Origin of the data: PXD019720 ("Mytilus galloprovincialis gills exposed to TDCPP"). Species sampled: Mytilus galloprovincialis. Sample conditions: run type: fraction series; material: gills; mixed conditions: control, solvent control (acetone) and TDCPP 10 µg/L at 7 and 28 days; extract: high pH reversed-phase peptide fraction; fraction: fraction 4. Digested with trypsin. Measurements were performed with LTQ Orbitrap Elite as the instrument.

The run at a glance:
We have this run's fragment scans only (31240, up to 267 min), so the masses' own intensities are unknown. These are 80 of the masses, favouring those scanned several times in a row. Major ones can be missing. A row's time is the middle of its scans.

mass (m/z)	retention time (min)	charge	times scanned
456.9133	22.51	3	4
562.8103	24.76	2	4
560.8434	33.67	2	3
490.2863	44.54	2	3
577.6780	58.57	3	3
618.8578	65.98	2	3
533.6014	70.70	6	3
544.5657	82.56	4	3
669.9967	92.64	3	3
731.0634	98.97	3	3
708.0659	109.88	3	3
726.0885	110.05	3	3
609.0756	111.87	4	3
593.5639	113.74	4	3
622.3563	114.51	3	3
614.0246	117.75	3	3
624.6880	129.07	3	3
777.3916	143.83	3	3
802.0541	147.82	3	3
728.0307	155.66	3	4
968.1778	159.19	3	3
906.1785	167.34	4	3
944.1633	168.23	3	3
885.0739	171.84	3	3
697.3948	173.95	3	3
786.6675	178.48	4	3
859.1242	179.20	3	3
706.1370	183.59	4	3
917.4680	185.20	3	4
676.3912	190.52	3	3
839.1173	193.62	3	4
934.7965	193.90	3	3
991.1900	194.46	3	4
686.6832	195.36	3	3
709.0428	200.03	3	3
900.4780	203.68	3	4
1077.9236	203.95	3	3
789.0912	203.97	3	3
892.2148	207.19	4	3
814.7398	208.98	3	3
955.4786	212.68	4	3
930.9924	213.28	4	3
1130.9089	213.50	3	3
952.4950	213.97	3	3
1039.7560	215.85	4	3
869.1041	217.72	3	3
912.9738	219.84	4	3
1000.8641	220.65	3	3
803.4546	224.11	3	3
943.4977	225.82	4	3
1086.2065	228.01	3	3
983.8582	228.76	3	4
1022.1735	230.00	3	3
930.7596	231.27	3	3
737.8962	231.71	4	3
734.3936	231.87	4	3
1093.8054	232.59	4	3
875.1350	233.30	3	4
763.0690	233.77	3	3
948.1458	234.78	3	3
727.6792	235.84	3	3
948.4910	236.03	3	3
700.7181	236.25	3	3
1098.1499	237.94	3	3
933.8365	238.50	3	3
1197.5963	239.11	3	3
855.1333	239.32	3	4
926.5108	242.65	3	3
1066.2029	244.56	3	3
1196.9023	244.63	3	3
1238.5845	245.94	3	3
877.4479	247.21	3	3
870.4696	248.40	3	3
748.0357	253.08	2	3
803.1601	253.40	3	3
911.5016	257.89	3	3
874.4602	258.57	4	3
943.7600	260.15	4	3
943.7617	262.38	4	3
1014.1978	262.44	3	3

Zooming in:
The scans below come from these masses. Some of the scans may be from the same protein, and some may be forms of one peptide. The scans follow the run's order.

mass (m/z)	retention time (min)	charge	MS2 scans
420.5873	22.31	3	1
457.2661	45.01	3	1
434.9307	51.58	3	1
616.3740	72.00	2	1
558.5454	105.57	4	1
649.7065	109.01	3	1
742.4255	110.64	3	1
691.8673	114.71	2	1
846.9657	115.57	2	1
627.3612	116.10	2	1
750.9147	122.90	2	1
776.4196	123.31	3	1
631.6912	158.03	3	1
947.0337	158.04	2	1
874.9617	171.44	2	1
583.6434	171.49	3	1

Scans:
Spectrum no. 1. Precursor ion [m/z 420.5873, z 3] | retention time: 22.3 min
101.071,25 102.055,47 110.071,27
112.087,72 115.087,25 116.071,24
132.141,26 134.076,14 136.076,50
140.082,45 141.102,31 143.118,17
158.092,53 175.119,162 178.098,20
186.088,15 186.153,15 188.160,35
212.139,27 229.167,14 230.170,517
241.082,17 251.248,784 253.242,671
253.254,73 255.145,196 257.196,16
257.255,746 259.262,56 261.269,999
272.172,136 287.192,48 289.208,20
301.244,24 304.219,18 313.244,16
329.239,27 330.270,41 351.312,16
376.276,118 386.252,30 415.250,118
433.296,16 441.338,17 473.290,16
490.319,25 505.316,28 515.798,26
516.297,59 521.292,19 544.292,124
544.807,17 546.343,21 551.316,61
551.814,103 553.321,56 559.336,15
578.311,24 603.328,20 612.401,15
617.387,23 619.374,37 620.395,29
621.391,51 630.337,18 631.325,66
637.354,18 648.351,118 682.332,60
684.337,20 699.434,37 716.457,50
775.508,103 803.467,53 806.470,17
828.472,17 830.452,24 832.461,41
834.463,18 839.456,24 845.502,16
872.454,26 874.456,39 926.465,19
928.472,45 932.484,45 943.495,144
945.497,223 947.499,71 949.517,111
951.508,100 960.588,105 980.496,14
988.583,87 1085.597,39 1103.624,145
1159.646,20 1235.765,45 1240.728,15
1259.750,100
Fragment annotation: 101.071 -> Imm-Q, 102.055 -> Imm-E, 112.087 -> Imm-R-NH3, 158.092 -> y1-NH3, 175.119 -> y1, 230.170 -> cleaved tag, 255.145 -> y2-NH3, 272.172 -> y2, 287.192 -> b1, 415.250 -> b2, 516.297 -> a3, 544.292 -> b3, 603.328 -> a4, 612.401 -> y3-NH3, 631.325 -> b4, 699.434 -> y4-NH3, 716.457 -> y4, 828.472 -> y5-NH3, 845.502 -> y5, 960.588 -> a5, 988.583 -> b5, 1259.750 -> precursor
Potential peptides:
1. (tmt)-GQESK(tmt)PR, 0.90
Source protein: Uncharacterized protein (MGAL_10B055307, A0A8B6CAM7)

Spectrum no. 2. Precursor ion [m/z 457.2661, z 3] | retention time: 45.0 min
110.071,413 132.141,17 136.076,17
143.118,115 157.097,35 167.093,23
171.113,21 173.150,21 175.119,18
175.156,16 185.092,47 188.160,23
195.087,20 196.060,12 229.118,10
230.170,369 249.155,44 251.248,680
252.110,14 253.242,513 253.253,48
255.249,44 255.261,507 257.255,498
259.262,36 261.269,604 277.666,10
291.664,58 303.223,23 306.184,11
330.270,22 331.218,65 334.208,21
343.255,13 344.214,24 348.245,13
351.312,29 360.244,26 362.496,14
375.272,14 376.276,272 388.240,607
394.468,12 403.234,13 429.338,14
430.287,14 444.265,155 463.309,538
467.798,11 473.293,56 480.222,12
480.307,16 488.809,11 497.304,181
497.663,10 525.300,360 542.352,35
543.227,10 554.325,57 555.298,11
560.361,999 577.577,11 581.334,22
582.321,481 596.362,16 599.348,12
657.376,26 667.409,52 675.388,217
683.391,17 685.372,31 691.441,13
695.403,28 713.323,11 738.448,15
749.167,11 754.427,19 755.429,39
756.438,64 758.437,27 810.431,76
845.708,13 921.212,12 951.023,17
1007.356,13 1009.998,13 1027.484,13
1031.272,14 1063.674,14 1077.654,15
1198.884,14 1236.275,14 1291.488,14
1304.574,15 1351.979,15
Fragment annotation: 110.071 -> Imm-H, 143.118 -> internal GI-CO, 157.097 -> internal PS-CO, 167.093 -> internal GH-CO, 171.113 -> internal GI, 185.092 -> internal PS, 195.087 -> internal GH, 229.118 -> internal ID, 230.170 -> cleaved tag, 252.110 -> internal GHG, 291.664 -> b4^2+, 303.223 -> a1, 331.218 -> b1, 360.244 -> a2, 376.276 -> y1, 388.240 -> b2, 463.309 -> y2, 497.304 -> a3, 525.300 -> b3, 542.352 -> y3-H2O, 554.325 -> a4, 560.361 -> y3, 582.321 -> b4, 657.376 -> y4-H2O, 667.409 -> a5, 675.388 -> y4, 695.403 -> b5, 810.431 -> b6
Potential peptides:
1. (tmt)-TGHGIDPSK(tmt), 0.99
Source protein: CCHC-type domain-containing protein (MGAL_10B061343, A0A8B6F950)

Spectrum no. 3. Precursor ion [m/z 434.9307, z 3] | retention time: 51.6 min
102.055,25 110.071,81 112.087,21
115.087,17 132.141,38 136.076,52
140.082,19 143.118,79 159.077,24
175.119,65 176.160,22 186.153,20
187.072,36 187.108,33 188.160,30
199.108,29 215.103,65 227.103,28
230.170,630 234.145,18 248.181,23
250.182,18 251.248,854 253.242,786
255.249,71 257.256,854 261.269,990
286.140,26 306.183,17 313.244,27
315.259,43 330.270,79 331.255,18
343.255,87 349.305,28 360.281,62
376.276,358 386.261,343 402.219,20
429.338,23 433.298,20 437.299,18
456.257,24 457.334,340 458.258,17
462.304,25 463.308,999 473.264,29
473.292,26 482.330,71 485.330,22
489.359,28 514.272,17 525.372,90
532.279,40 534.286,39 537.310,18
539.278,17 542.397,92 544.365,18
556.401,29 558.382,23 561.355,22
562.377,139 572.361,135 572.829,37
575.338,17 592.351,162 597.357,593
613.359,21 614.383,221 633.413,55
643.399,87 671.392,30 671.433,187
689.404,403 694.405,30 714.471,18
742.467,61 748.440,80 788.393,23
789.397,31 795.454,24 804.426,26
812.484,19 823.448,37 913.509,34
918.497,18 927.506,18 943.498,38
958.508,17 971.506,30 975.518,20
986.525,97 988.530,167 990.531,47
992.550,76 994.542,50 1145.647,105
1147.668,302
Fragment annotation: 102.055 -> Imm-E, 112.087 -> Imm-R-NH3, 230.170 -> cleaved tag, 250.182 -> b2^2+, 315.259 -> a1, 343.255 -> b1, 376.276 -> y1, 463.308 -> y2, 482.330 -> b2-NH3, 592.351 -> y3, 597.357 -> b3-NH3, 614.383 -> b3, 671.392 -> y4-H2O, 689.404 -> y4, 694.405 -> b4-NH3, 804.426 -> y5, 823.448 -> b5-NH3, 927.506 -> b6, 943.498 -> y6-NH3
Potential peptides:
1. (tmt)-LRDPESK(tmt), 0.99
Source protein: Fibroblast growth factor receptor 3 (MGAL_10B028953, A0A8B6FU67)

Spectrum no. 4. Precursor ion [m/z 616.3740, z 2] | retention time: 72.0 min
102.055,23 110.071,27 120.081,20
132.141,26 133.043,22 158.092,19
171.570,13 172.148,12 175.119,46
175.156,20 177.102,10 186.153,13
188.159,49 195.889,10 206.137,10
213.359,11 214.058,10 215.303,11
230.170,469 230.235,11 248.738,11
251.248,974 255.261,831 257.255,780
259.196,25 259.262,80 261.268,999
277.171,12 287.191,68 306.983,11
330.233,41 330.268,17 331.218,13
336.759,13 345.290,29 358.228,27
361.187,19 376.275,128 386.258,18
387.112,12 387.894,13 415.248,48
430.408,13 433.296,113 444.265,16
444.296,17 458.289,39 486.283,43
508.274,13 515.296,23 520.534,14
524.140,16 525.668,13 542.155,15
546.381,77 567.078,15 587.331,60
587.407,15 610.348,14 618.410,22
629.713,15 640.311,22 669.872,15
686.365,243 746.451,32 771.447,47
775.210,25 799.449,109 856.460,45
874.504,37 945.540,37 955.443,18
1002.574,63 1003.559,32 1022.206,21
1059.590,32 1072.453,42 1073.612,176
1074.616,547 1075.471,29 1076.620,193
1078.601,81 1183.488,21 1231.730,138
Fragment annotation: 102.055 -> Imm-E, 230.170 -> cleaved tag, 259.196 -> a1, 287.191 -> b1, 330.233 -> a2, 358.228 -> b2, 376.275 -> y1, 415.248 -> b3, 433.296 -> y2, 458.289 -> a4, 486.283 -> b4, 546.381 -> y3, 686.365 -> b6, 746.451 -> y5, 799.449 -> b7, 856.460 -> b8, 874.504 -> y7, 945.540 -> y8, 1231.730 -> precursor
Potential peptides:
1. (tmt)-GAGAEALGK(tmt), 0.90
Source protein: Leucine-rich repeat-containing protein 45 (MGAL_10B000143, A0A8B6BX41)

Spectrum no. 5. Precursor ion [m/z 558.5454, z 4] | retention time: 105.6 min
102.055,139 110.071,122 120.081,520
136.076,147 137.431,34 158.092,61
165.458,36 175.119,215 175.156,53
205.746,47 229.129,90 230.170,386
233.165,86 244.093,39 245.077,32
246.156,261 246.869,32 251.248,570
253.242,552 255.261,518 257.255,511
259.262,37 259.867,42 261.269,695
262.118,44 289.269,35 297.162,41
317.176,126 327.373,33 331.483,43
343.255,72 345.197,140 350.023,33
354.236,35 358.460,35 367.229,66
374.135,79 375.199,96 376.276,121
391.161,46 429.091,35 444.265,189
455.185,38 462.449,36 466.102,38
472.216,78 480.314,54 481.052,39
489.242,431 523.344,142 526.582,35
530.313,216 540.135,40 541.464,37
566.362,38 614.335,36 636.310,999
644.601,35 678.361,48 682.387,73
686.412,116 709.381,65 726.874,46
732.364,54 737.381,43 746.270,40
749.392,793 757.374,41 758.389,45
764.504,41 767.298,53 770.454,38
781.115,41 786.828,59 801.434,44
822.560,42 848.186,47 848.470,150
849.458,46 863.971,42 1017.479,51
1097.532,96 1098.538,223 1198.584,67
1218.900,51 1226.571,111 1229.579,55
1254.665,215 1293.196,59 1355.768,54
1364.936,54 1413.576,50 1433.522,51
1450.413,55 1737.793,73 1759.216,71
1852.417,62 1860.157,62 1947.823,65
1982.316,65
Fragment annotation: 102.055 -> Imm-E, 110.071 -> Imm-H, 120.081 -> Imm-F, 158.092 -> y1-NH3, 175.119 -> y1, 229.129 -> y2-NH3, 230.170 -> cleaved tag, 246.156 -> y2, 354.236 -> b2-NH3^2+, 367.229 -> b1, 375.199 -> y3, 391.161 -> internal FNE, 472.216 -> y4-NH3, 489.242 -> y4, 636.310 -> y5, 732.364 -> y6-NH3, 749.392 -> y6, 848.470 -> y7, 1254.665 -> b6
Potential peptides:
1. (tmt)-HK(tmt)DWNDEVLFNEAR, 0.99
Source protein: NAD(P)H oxidase (H2O2-forming) (MGAL_10B090349, A0A8B6GX76)

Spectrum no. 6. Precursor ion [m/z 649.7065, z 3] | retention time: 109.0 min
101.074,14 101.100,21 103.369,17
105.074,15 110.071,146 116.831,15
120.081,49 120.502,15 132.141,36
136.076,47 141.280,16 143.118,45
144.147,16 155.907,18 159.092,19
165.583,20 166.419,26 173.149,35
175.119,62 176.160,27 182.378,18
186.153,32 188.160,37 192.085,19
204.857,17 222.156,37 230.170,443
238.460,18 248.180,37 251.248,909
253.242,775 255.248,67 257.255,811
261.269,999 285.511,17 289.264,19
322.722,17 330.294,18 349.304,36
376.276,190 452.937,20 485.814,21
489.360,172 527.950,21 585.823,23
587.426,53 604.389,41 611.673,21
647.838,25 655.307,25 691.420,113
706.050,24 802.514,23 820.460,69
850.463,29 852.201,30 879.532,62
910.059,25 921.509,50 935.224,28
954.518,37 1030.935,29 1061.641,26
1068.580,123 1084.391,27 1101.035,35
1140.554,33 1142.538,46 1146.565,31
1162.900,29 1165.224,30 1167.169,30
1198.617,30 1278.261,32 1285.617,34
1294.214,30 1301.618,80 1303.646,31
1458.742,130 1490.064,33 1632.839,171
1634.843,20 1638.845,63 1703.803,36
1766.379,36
Fragment annotation: 120.081 -> Imm-F, 136.076 -> Imm-Y, 230.170 -> cleaved tag, 376.276 -> y1, 489.360 -> y2, 587.426 -> b1, 604.389 -> y3, 691.420 -> y4, 820.460 -> y5, 879.532 -> b3, 921.509 -> y6, 1068.580 -> y7, 1458.742 -> b8
Potential peptides:
1. (tmt)-K(tmt)YEFTESDLK(tmt), 0.99
Source protein: Dynein heavy chain 1, cytosolic (MGAL_10B028898, A0A8B6BRE7)

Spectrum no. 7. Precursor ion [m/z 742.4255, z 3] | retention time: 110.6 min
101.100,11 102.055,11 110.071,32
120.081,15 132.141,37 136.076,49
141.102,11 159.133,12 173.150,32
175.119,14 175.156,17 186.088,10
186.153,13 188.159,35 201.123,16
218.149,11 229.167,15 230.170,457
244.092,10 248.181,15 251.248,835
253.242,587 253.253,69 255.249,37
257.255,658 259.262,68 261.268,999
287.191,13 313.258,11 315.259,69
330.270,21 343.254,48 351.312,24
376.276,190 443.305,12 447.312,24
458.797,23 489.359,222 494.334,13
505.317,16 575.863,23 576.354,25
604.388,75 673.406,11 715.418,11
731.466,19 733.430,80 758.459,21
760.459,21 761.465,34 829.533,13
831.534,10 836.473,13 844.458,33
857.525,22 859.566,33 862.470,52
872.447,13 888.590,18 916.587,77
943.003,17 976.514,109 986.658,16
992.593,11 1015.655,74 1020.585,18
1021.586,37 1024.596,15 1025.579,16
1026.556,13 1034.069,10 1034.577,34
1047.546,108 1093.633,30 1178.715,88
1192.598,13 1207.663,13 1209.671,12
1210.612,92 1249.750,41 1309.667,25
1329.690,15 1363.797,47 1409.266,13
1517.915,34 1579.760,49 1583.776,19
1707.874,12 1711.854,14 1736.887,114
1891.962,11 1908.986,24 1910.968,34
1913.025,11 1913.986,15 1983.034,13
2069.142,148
Fragment annotation: 102.055 -> Imm-E, 136.076 -> Imm-Y, 230.170 -> cleaved tag, 315.259 -> a1, 343.254 -> b1, 376.276 -> y1, 458.797 -> b4^2+, 489.359 -> y2, 604.388 -> y3, 673.406 -> internal SK(tmt)EV, 715.418 -> y4-H2O, 733.430 -> y4, 844.458 -> y5-H2O, 862.470 -> y5, 888.590 -> a4, 916.587 -> b4, 976.514 -> y6, 1015.655 -> b5, 1047.546 -> y7, 1178.715 -> b6, 1192.598 -> y8-H2O, 1210.612 -> y8, 1249.750 -> b7, 1363.797 -> b8
Potential peptides:
1. (tmt)-ISK(tmt)EVYANEEDLK(tmt), 0.99
Source protein: Microsomal glutathione S-transferase 1 (MGAL_10B030727, A0A8B6GIY6)

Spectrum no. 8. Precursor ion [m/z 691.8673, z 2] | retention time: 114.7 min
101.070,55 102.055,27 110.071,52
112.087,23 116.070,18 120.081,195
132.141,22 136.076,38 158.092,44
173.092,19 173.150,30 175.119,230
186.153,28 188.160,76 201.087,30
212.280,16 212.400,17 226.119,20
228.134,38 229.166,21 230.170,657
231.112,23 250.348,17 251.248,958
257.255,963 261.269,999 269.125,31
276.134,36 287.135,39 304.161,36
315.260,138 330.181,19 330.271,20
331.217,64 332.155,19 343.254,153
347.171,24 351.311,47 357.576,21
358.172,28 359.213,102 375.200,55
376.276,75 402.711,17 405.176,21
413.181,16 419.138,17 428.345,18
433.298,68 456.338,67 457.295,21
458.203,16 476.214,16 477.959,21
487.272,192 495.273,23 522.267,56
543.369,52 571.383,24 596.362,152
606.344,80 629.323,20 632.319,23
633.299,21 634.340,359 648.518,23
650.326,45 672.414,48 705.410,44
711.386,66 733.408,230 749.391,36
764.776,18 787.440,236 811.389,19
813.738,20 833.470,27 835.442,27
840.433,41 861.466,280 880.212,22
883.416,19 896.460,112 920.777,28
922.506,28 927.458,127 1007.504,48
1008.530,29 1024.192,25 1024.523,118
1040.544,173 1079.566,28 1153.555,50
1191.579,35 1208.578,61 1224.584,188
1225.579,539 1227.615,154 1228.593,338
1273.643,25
Fragment annotation: 101.070 -> Imm-Q, 102.055 -> Imm-E, 112.087 -> Imm-R-NH3, 120.081 -> Imm-F, 158.092 -> y1-NH3, 175.119 -> y1, 230.170 -> cleaved tag, 287.135 -> y2-NH3, 304.161 -> y2, 331.217 -> a1, 347.171 -> internal QFA, 358.172 -> y3-NH3, 359.213 -> b1, 375.200 -> y3, 476.214 -> internal QFAE, 487.272 -> b2, 522.267 -> y4, 606.344 -> a3, 632.319 -> y5-H2O, 633.299 -> y5-NH3, 634.340 -> b3, 650.326 -> y5, 705.410 -> a4, 733.408 -> b4, 749.391 -> y6, 833.470 -> a5, 861.466 -> b5, 896.460 -> y7, 1007.504 -> y8-NH3, 1008.530 -> b6, 1024.523 -> y8, 1079.566 -> b7, 1191.579 -> b8-NH3
Potential peptides:
1. (tmt)-EQFVQFAER, 0.99
Source protein: Dynein heavy chain 1, cytosolic (MGAL_10B028898, A0A8B6BRE7)
Probable second peptide in the scan: (tmt)-LLSEDYGK(tmt) (2+), giving 376.276 -> y1, 433.298 -> y2, 456.338 -> b2, 543.369 -> b3, 596.362 -> y3, 672.414 -> b4, 711.386 -> y4, 787.440 -> b5, 840.433 -> y5, 927.458 -> y6, 1040.544 -> y7

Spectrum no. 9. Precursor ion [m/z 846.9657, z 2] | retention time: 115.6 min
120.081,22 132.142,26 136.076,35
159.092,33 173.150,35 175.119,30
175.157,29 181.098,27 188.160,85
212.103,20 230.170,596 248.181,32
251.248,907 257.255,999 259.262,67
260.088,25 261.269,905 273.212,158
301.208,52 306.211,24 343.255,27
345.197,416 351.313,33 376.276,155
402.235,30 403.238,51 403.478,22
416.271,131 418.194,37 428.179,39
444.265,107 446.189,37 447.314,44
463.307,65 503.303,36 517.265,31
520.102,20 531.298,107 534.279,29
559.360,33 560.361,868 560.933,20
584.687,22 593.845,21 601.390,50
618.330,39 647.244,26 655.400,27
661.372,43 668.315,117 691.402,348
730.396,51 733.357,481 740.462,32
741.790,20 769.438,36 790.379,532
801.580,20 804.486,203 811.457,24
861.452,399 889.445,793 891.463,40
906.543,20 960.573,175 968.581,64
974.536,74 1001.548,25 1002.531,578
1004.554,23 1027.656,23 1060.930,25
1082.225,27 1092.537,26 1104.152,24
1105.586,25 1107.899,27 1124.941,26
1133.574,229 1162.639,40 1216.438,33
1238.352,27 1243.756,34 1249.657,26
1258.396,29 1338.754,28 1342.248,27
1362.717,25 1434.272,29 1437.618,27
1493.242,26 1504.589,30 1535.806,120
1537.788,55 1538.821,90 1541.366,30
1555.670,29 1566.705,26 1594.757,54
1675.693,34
Fragment annotation: 230.170 -> cleaved tag, 260.088 -> internal SDG, 345.197 -> b1, 376.276 -> y1, 416.271 -> a2, 444.265 -> b2, 463.307 -> y2, 503.303 -> a3, 531.298 -> b3, 560.361 -> y3, 618.330 -> b4, 691.402 -> y4, 733.357 -> b5, 790.379 -> b6, 804.486 -> y5, 861.452 -> a7, 889.445 -> b7, 960.573 -> y7, 974.536 -> a8, 1002.531 -> b8, 1133.574 -> b9, 1162.639 -> y9, 1249.657 -> y10
Potential peptides:
1. (tmt)-DVSSDGVIMPSK(tmt), 0.99
Source protein: CCHC-type domain-containing protein (MGAL_10B061343, A0A8B6F950)

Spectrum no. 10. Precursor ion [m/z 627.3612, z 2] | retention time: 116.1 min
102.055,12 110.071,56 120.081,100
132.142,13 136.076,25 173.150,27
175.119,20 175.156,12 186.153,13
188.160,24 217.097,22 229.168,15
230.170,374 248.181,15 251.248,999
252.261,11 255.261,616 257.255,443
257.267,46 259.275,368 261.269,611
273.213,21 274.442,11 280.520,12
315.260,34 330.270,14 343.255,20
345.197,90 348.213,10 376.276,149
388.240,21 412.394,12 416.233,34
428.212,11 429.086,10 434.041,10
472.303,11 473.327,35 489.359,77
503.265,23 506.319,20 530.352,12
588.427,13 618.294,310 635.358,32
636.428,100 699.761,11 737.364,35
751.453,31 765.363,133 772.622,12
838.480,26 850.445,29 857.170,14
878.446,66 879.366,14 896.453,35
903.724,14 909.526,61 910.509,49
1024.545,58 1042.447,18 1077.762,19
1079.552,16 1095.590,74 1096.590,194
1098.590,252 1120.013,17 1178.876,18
Fragment annotation: 120.081 -> Imm-F, 230.170 -> cleaved tag, 345.197 -> b1, 376.276 -> y1, 388.240 -> a2, 416.233 -> b2, 489.359 -> y2, 503.265 -> b3, 618.294 -> b4, 636.428 -> y3, 737.364 -> a5, 751.453 -> y4, 765.363 -> b5, 838.480 -> y5, 850.445 -> a6, 878.446 -> b6, 909.526 -> y6
Potential peptides:
1. (tmt)-DASDFLK(tmt), 0.99
Source protein: Cilia- and flagella-associated protein 99 (MGAL_10B049792, A0A8B6FQK5)

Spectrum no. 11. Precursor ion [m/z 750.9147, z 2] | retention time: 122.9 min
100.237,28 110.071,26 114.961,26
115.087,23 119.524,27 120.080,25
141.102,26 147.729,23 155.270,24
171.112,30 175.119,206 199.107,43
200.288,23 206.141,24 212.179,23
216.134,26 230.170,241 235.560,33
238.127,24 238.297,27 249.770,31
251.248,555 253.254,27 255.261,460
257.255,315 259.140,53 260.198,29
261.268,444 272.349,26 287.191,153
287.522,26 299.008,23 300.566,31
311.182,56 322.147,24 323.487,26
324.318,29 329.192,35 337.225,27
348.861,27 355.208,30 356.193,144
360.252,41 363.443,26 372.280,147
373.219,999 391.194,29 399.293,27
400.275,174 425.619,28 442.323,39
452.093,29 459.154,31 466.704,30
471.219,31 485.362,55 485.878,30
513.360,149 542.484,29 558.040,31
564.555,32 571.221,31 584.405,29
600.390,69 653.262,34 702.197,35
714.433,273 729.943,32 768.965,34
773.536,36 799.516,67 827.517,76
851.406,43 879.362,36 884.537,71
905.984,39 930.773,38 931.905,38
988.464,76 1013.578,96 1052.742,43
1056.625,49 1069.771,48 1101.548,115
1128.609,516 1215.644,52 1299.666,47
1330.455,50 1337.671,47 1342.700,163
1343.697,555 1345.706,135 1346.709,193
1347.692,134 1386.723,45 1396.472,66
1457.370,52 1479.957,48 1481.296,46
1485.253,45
Fragment annotation: 175.119 -> y1, 230.170 -> cleaved tag, 259.140 -> y2-NH3, 287.191 -> b1, 355.208 -> y3-H2O, 356.193 -> y3-NH3, 372.280 -> a2, 373.219 -> y3, 400.275 -> b2, 471.219 -> y4-NH3, 485.362 -> a3, 513.360 -> b3, 600.390 -> b4, 714.433 -> b5, 827.517 -> b6, 884.537 -> b7, 988.464 -> y9, 1013.578 -> b8, 1101.548 -> y10, 1128.609 -> b9
Potential peptides:
1. (tmt)-GILSNLGEDPTR, 0.99
Source protein: GTP cyclohydrolase 1 (MGAL_10B007271, A0A8B6EA72)

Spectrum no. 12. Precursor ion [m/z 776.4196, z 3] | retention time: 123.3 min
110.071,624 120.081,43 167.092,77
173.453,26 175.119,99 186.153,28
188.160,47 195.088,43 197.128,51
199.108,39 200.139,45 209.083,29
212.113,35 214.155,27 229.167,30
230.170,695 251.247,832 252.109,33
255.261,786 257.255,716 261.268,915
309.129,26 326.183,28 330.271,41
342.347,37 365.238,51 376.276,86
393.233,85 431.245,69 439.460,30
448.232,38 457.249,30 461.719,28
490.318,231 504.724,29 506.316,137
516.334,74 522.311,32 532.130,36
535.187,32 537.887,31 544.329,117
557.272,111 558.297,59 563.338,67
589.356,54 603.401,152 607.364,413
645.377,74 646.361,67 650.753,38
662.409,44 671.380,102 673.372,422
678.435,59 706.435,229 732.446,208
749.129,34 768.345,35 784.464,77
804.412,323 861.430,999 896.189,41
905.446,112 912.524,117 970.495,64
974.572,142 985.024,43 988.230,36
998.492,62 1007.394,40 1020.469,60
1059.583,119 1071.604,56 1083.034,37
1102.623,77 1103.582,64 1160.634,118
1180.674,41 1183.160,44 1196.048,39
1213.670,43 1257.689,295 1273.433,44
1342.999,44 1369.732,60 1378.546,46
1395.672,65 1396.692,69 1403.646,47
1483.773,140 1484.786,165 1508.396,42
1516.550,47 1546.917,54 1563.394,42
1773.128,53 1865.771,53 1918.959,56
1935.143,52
Fragment annotation: 110.071 -> Imm-H, 230.170 -> cleaved tag, 309.129 -> internal GHN, 376.276 -> y1, 431.245 -> b2, 490.318 -> y2, 516.334 -> a3, 544.329 -> b3, 603.401 -> y3, 645.377 -> a4, 673.372 -> b4, 732.446 -> y4, 804.412 -> b5, 861.430 -> b6, 970.495 -> a7, 974.572 -> y6, 998.492 -> b7, 1102.623 -> y7
Potential peptides:
1. (tmt)-SNLEMGHNLQLEELNK(tmt), 0.99
Source protein: NAD(P)H oxidase (H2O2-forming) (MGAL_10B090349, A0A8B6GX76)
Probable second peptide in the scan: (tmt)-EK(tmt)EPEPTFQILTNPAR (3+), giving 175.119 -> y1, 457.249 -> y4, 558.297 -> y5, 671.380 -> y6, 784.464 -> y7, 912.524 -> y8, 1071.604 -> b5, 1160.634 -> y10, 1257.689 -> y11

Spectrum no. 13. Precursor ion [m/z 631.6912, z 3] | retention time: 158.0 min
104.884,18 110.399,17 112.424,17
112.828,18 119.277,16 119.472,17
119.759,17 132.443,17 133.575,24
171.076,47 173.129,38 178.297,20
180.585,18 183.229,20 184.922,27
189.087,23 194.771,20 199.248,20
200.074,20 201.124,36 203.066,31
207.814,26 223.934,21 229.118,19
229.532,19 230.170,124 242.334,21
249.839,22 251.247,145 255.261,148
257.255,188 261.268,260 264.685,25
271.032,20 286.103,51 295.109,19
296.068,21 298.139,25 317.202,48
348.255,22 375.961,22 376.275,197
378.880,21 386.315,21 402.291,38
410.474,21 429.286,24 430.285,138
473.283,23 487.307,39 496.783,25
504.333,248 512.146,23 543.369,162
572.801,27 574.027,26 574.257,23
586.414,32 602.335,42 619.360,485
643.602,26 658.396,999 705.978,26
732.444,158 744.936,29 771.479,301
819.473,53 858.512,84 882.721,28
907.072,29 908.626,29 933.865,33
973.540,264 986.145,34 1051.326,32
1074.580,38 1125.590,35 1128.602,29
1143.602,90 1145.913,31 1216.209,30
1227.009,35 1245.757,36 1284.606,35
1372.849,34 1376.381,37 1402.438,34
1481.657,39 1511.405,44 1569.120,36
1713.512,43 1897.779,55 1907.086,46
Fragment annotation: 171.076 -> internal TS-H2O, 173.129 -> internal LS-CO, 189.087 -> internal TS, 201.124 -> internal LS, 203.066 -> internal SD, 229.118 -> internal LD, 230.170 -> cleaved tag, 317.202 -> b1, 376.275 -> y1, 402.291 -> a2, 430.285 -> b2, 487.307 -> y2-NH3, 504.333 -> y2, 543.369 -> b3, 602.335 -> y3-NH3, 619.360 -> y3, 658.396 -> b4, 732.444 -> y4, 771.479 -> b5, 819.473 -> y5, 858.512 -> b6, 973.540 -> b7, 1074.580 -> b8, 1143.602 -> b9-H2O
Potential peptides:
1. (tmt)-SLLDLSDTSIDQK(tmt), 0.99
Source protein: NAD(P)H oxidase (H2O2-forming) (MGAL_10B090349, A0A8B6GX76)

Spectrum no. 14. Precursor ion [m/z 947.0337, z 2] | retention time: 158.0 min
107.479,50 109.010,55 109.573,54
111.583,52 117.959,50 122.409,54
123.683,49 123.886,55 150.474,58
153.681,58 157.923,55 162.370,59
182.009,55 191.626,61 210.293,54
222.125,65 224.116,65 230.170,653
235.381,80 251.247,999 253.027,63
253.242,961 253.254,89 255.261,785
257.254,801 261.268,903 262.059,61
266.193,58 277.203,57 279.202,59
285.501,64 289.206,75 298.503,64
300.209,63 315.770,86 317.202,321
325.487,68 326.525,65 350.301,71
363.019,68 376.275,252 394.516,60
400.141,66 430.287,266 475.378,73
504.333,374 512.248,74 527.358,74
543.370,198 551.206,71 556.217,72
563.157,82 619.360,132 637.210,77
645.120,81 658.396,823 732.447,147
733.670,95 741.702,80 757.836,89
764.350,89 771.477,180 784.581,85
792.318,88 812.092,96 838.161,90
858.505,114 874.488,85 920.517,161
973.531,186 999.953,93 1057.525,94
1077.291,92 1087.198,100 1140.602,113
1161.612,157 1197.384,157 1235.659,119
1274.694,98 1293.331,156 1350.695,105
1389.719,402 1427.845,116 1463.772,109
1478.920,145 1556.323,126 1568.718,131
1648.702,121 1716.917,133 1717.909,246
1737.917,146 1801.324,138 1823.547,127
Same neutral mass as scan 13, at another charge and at about the same time. Shared peaks include that scan's b4, b5, b6, b7, y1, y2, y3 and y4.
Fragment annotation: 230.170 -> cleaved tag, 289.206 -> a1, 317.202 -> b1, 376.275 -> y1, 430.287 -> b2, 504.333 -> y2, 543.370 -> b3, 619.360 -> y3, 658.396 -> b4, 732.447 -> y4, 771.477 -> b5, 858.505 -> b6, 920.517 -> y6, 973.531 -> b7, 1161.612 -> b9, 1235.659 -> y9, 1274.694 -> b10, 1350.695 -> y10, 1389.719 -> b11, 1463.772 -> y11
Potential peptides:
1. (tmt)-SLLDLSDTSIDQK(tmt), 0.99
Source protein: NAD(P)H oxidase (H2O2-forming) (MGAL_10B090349, A0A8B6GX76)

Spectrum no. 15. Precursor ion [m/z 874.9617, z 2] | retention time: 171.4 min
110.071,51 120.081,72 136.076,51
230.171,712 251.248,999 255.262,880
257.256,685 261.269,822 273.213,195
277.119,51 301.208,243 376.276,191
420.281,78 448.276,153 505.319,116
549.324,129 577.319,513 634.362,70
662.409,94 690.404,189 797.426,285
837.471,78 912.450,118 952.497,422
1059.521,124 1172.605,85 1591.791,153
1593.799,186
Fragment annotation: 120.081 -> Imm-F, 136.076 -> Imm-Y, 230.171 -> cleaved tag, 273.213 -> a1, 277.119 -> internal FE, 301.208 -> b1, 376.276 -> y1, 420.281 -> a2, 448.276 -> b2, 505.319 -> y2, 549.324 -> a3, 577.319 -> b3, 634.362 -> y3, 662.409 -> a4, 690.404 -> b4, 797.426 -> y4, 837.471 -> b5, 912.450 -> y5, 952.497 -> b6, 1059.521 -> y6, 1172.605 -> y7
Potential peptides:
1. (tmt)-AFELFDYEEK(tmt), 0.99
Source protein: Centrin-1 (MGAL_10B019251, A0A8B6H194)

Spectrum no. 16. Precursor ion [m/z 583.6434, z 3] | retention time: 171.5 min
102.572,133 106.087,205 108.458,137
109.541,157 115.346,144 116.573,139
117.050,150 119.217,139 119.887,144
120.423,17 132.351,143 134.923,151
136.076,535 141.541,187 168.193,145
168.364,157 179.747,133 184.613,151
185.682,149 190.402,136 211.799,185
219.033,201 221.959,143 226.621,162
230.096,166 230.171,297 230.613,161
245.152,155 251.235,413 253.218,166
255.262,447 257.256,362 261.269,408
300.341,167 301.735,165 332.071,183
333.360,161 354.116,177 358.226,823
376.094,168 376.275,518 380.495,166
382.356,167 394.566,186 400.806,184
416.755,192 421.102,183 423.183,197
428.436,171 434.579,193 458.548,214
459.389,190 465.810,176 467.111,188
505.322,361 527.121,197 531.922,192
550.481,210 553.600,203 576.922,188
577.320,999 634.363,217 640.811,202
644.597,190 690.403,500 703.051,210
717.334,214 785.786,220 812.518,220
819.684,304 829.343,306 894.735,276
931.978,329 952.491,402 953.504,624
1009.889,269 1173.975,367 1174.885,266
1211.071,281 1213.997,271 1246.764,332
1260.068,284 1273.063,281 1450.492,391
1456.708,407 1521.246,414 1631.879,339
Same neutral mass as scan 15, in a different charge state and at about the same time. Recurring here: scan 15's b3, b4, b6, y1, y2 and y3.
Fragment annotation: 136.076 -> Imm-Y, 230.171 -> cleaved tag, 376.275 -> y1, 505.322 -> y2, 577.320 -> b3, 634.363 -> y3, 690.403 -> b4, 952.491 -> b6
Potential peptides:
1. (tmt)-AFELFDYEEK(tmt), 0.99
Source protein: Centrin-1 (MGAL_10B019251, A0A8B6H194)

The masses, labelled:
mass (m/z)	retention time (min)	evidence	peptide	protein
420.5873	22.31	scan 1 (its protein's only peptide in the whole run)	(tmt)-GQESK(tmt)PR	Uncharacterized protein (A0A8B6CAM7) (rests on one peptide)
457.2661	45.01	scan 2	(tmt)-TGHGIDPSK(tmt)	CCHC-type domain-containing protein (A0A8B6F950)
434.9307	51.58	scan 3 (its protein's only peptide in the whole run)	(tmt)-LRDPESK(tmt)	Fibroblast growth factor receptor 3 (A0A8B6FU67) (rests on one peptide)
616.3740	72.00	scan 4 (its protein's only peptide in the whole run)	(tmt)-GAGAEALGK(tmt)	Leucine-rich repeat-containing protein 45 (A0A8B6BX41) (rests on one peptide)
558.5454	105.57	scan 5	(tmt)-HK(tmt)DWNDEVLFNEAR	NAD(P)H oxidase (H2O2-forming) (A0A8B6GX76)
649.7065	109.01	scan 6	(tmt)-K(tmt)YEFTESDLK(tmt)	Dynein heavy chain 1, cytosolic (A0A8B6BRE7)
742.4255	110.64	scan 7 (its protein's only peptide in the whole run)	(tmt)-ISK(tmt)EVYANEEDLK(tmt)	Microsomal glutathione S-transferase 1 (A0A8B6GIY6) (rests on one peptide)
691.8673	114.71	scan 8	(tmt)-EQFVQFAER	Dynein heavy chain 1, cytosolic (A0A8B6BRE7)
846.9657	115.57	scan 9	(tmt)-DVSSDGVIMPSK(tmt)	CCHC-type domain-containing protein (A0A8B6F950)
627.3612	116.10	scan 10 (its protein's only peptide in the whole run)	(tmt)-DASDFLK(tmt)	Cilia- and flagella-associated protein 99 (A0A8B6FQK5) (rests on one peptide)
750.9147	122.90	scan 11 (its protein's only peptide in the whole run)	(tmt)-GILSNLGEDPTR	GTP cyclohydrolase 1 (A0A8B6EA72) (rests on one peptide)
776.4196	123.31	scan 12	(tmt)-SNLEMGHNLQLEELNK(tmt)	NAD(P)H oxidase (H2O2-forming) (A0A8B6GX76)
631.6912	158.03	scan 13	(tmt)-SLLDLSDTSIDQK(tmt)	NAD(P)H oxidase (H2O2-forming) (A0A8B6GX76)
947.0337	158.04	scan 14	(tmt)-SLLDLSDTSIDQK(tmt)	NAD(P)H oxidase (H2O2-forming) (A0A8B6GX76)
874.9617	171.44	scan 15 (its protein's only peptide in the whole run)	(tmt)-AFELFDYEEK(tmt)	Centrin-1 (A0A8B6H194) (rests on one peptide)
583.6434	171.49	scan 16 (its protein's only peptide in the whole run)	(tmt)-AFELFDYEEK(tmt)	Centrin-1 (A0A8B6H194) (rests on one peptide)

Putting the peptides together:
- Scans 2 and 9: 2 peptides of CCHC-type domain-containing protein (MGAL_10B061343, A0A8B6F950). These scans cover residues 24-35 and 62-70 of its 544 residues.
- Scans 5, 12, 13 and 14: 3 peptides of NAD(P)H oxidase (H2O2-forming) (MGAL_10B090349, A0A8B6GX76). These scans cover residues 268-281, 834-849 and 935-947 of its 1571 residues.
- Scans 6 and 8: 2 peptides of Dynein heavy chain 1, cytosolic (MGAL_10B028898, A0A8B6BRE7). These scans cover residues 2303-2312 and 2403-2411 of its 2755 residues.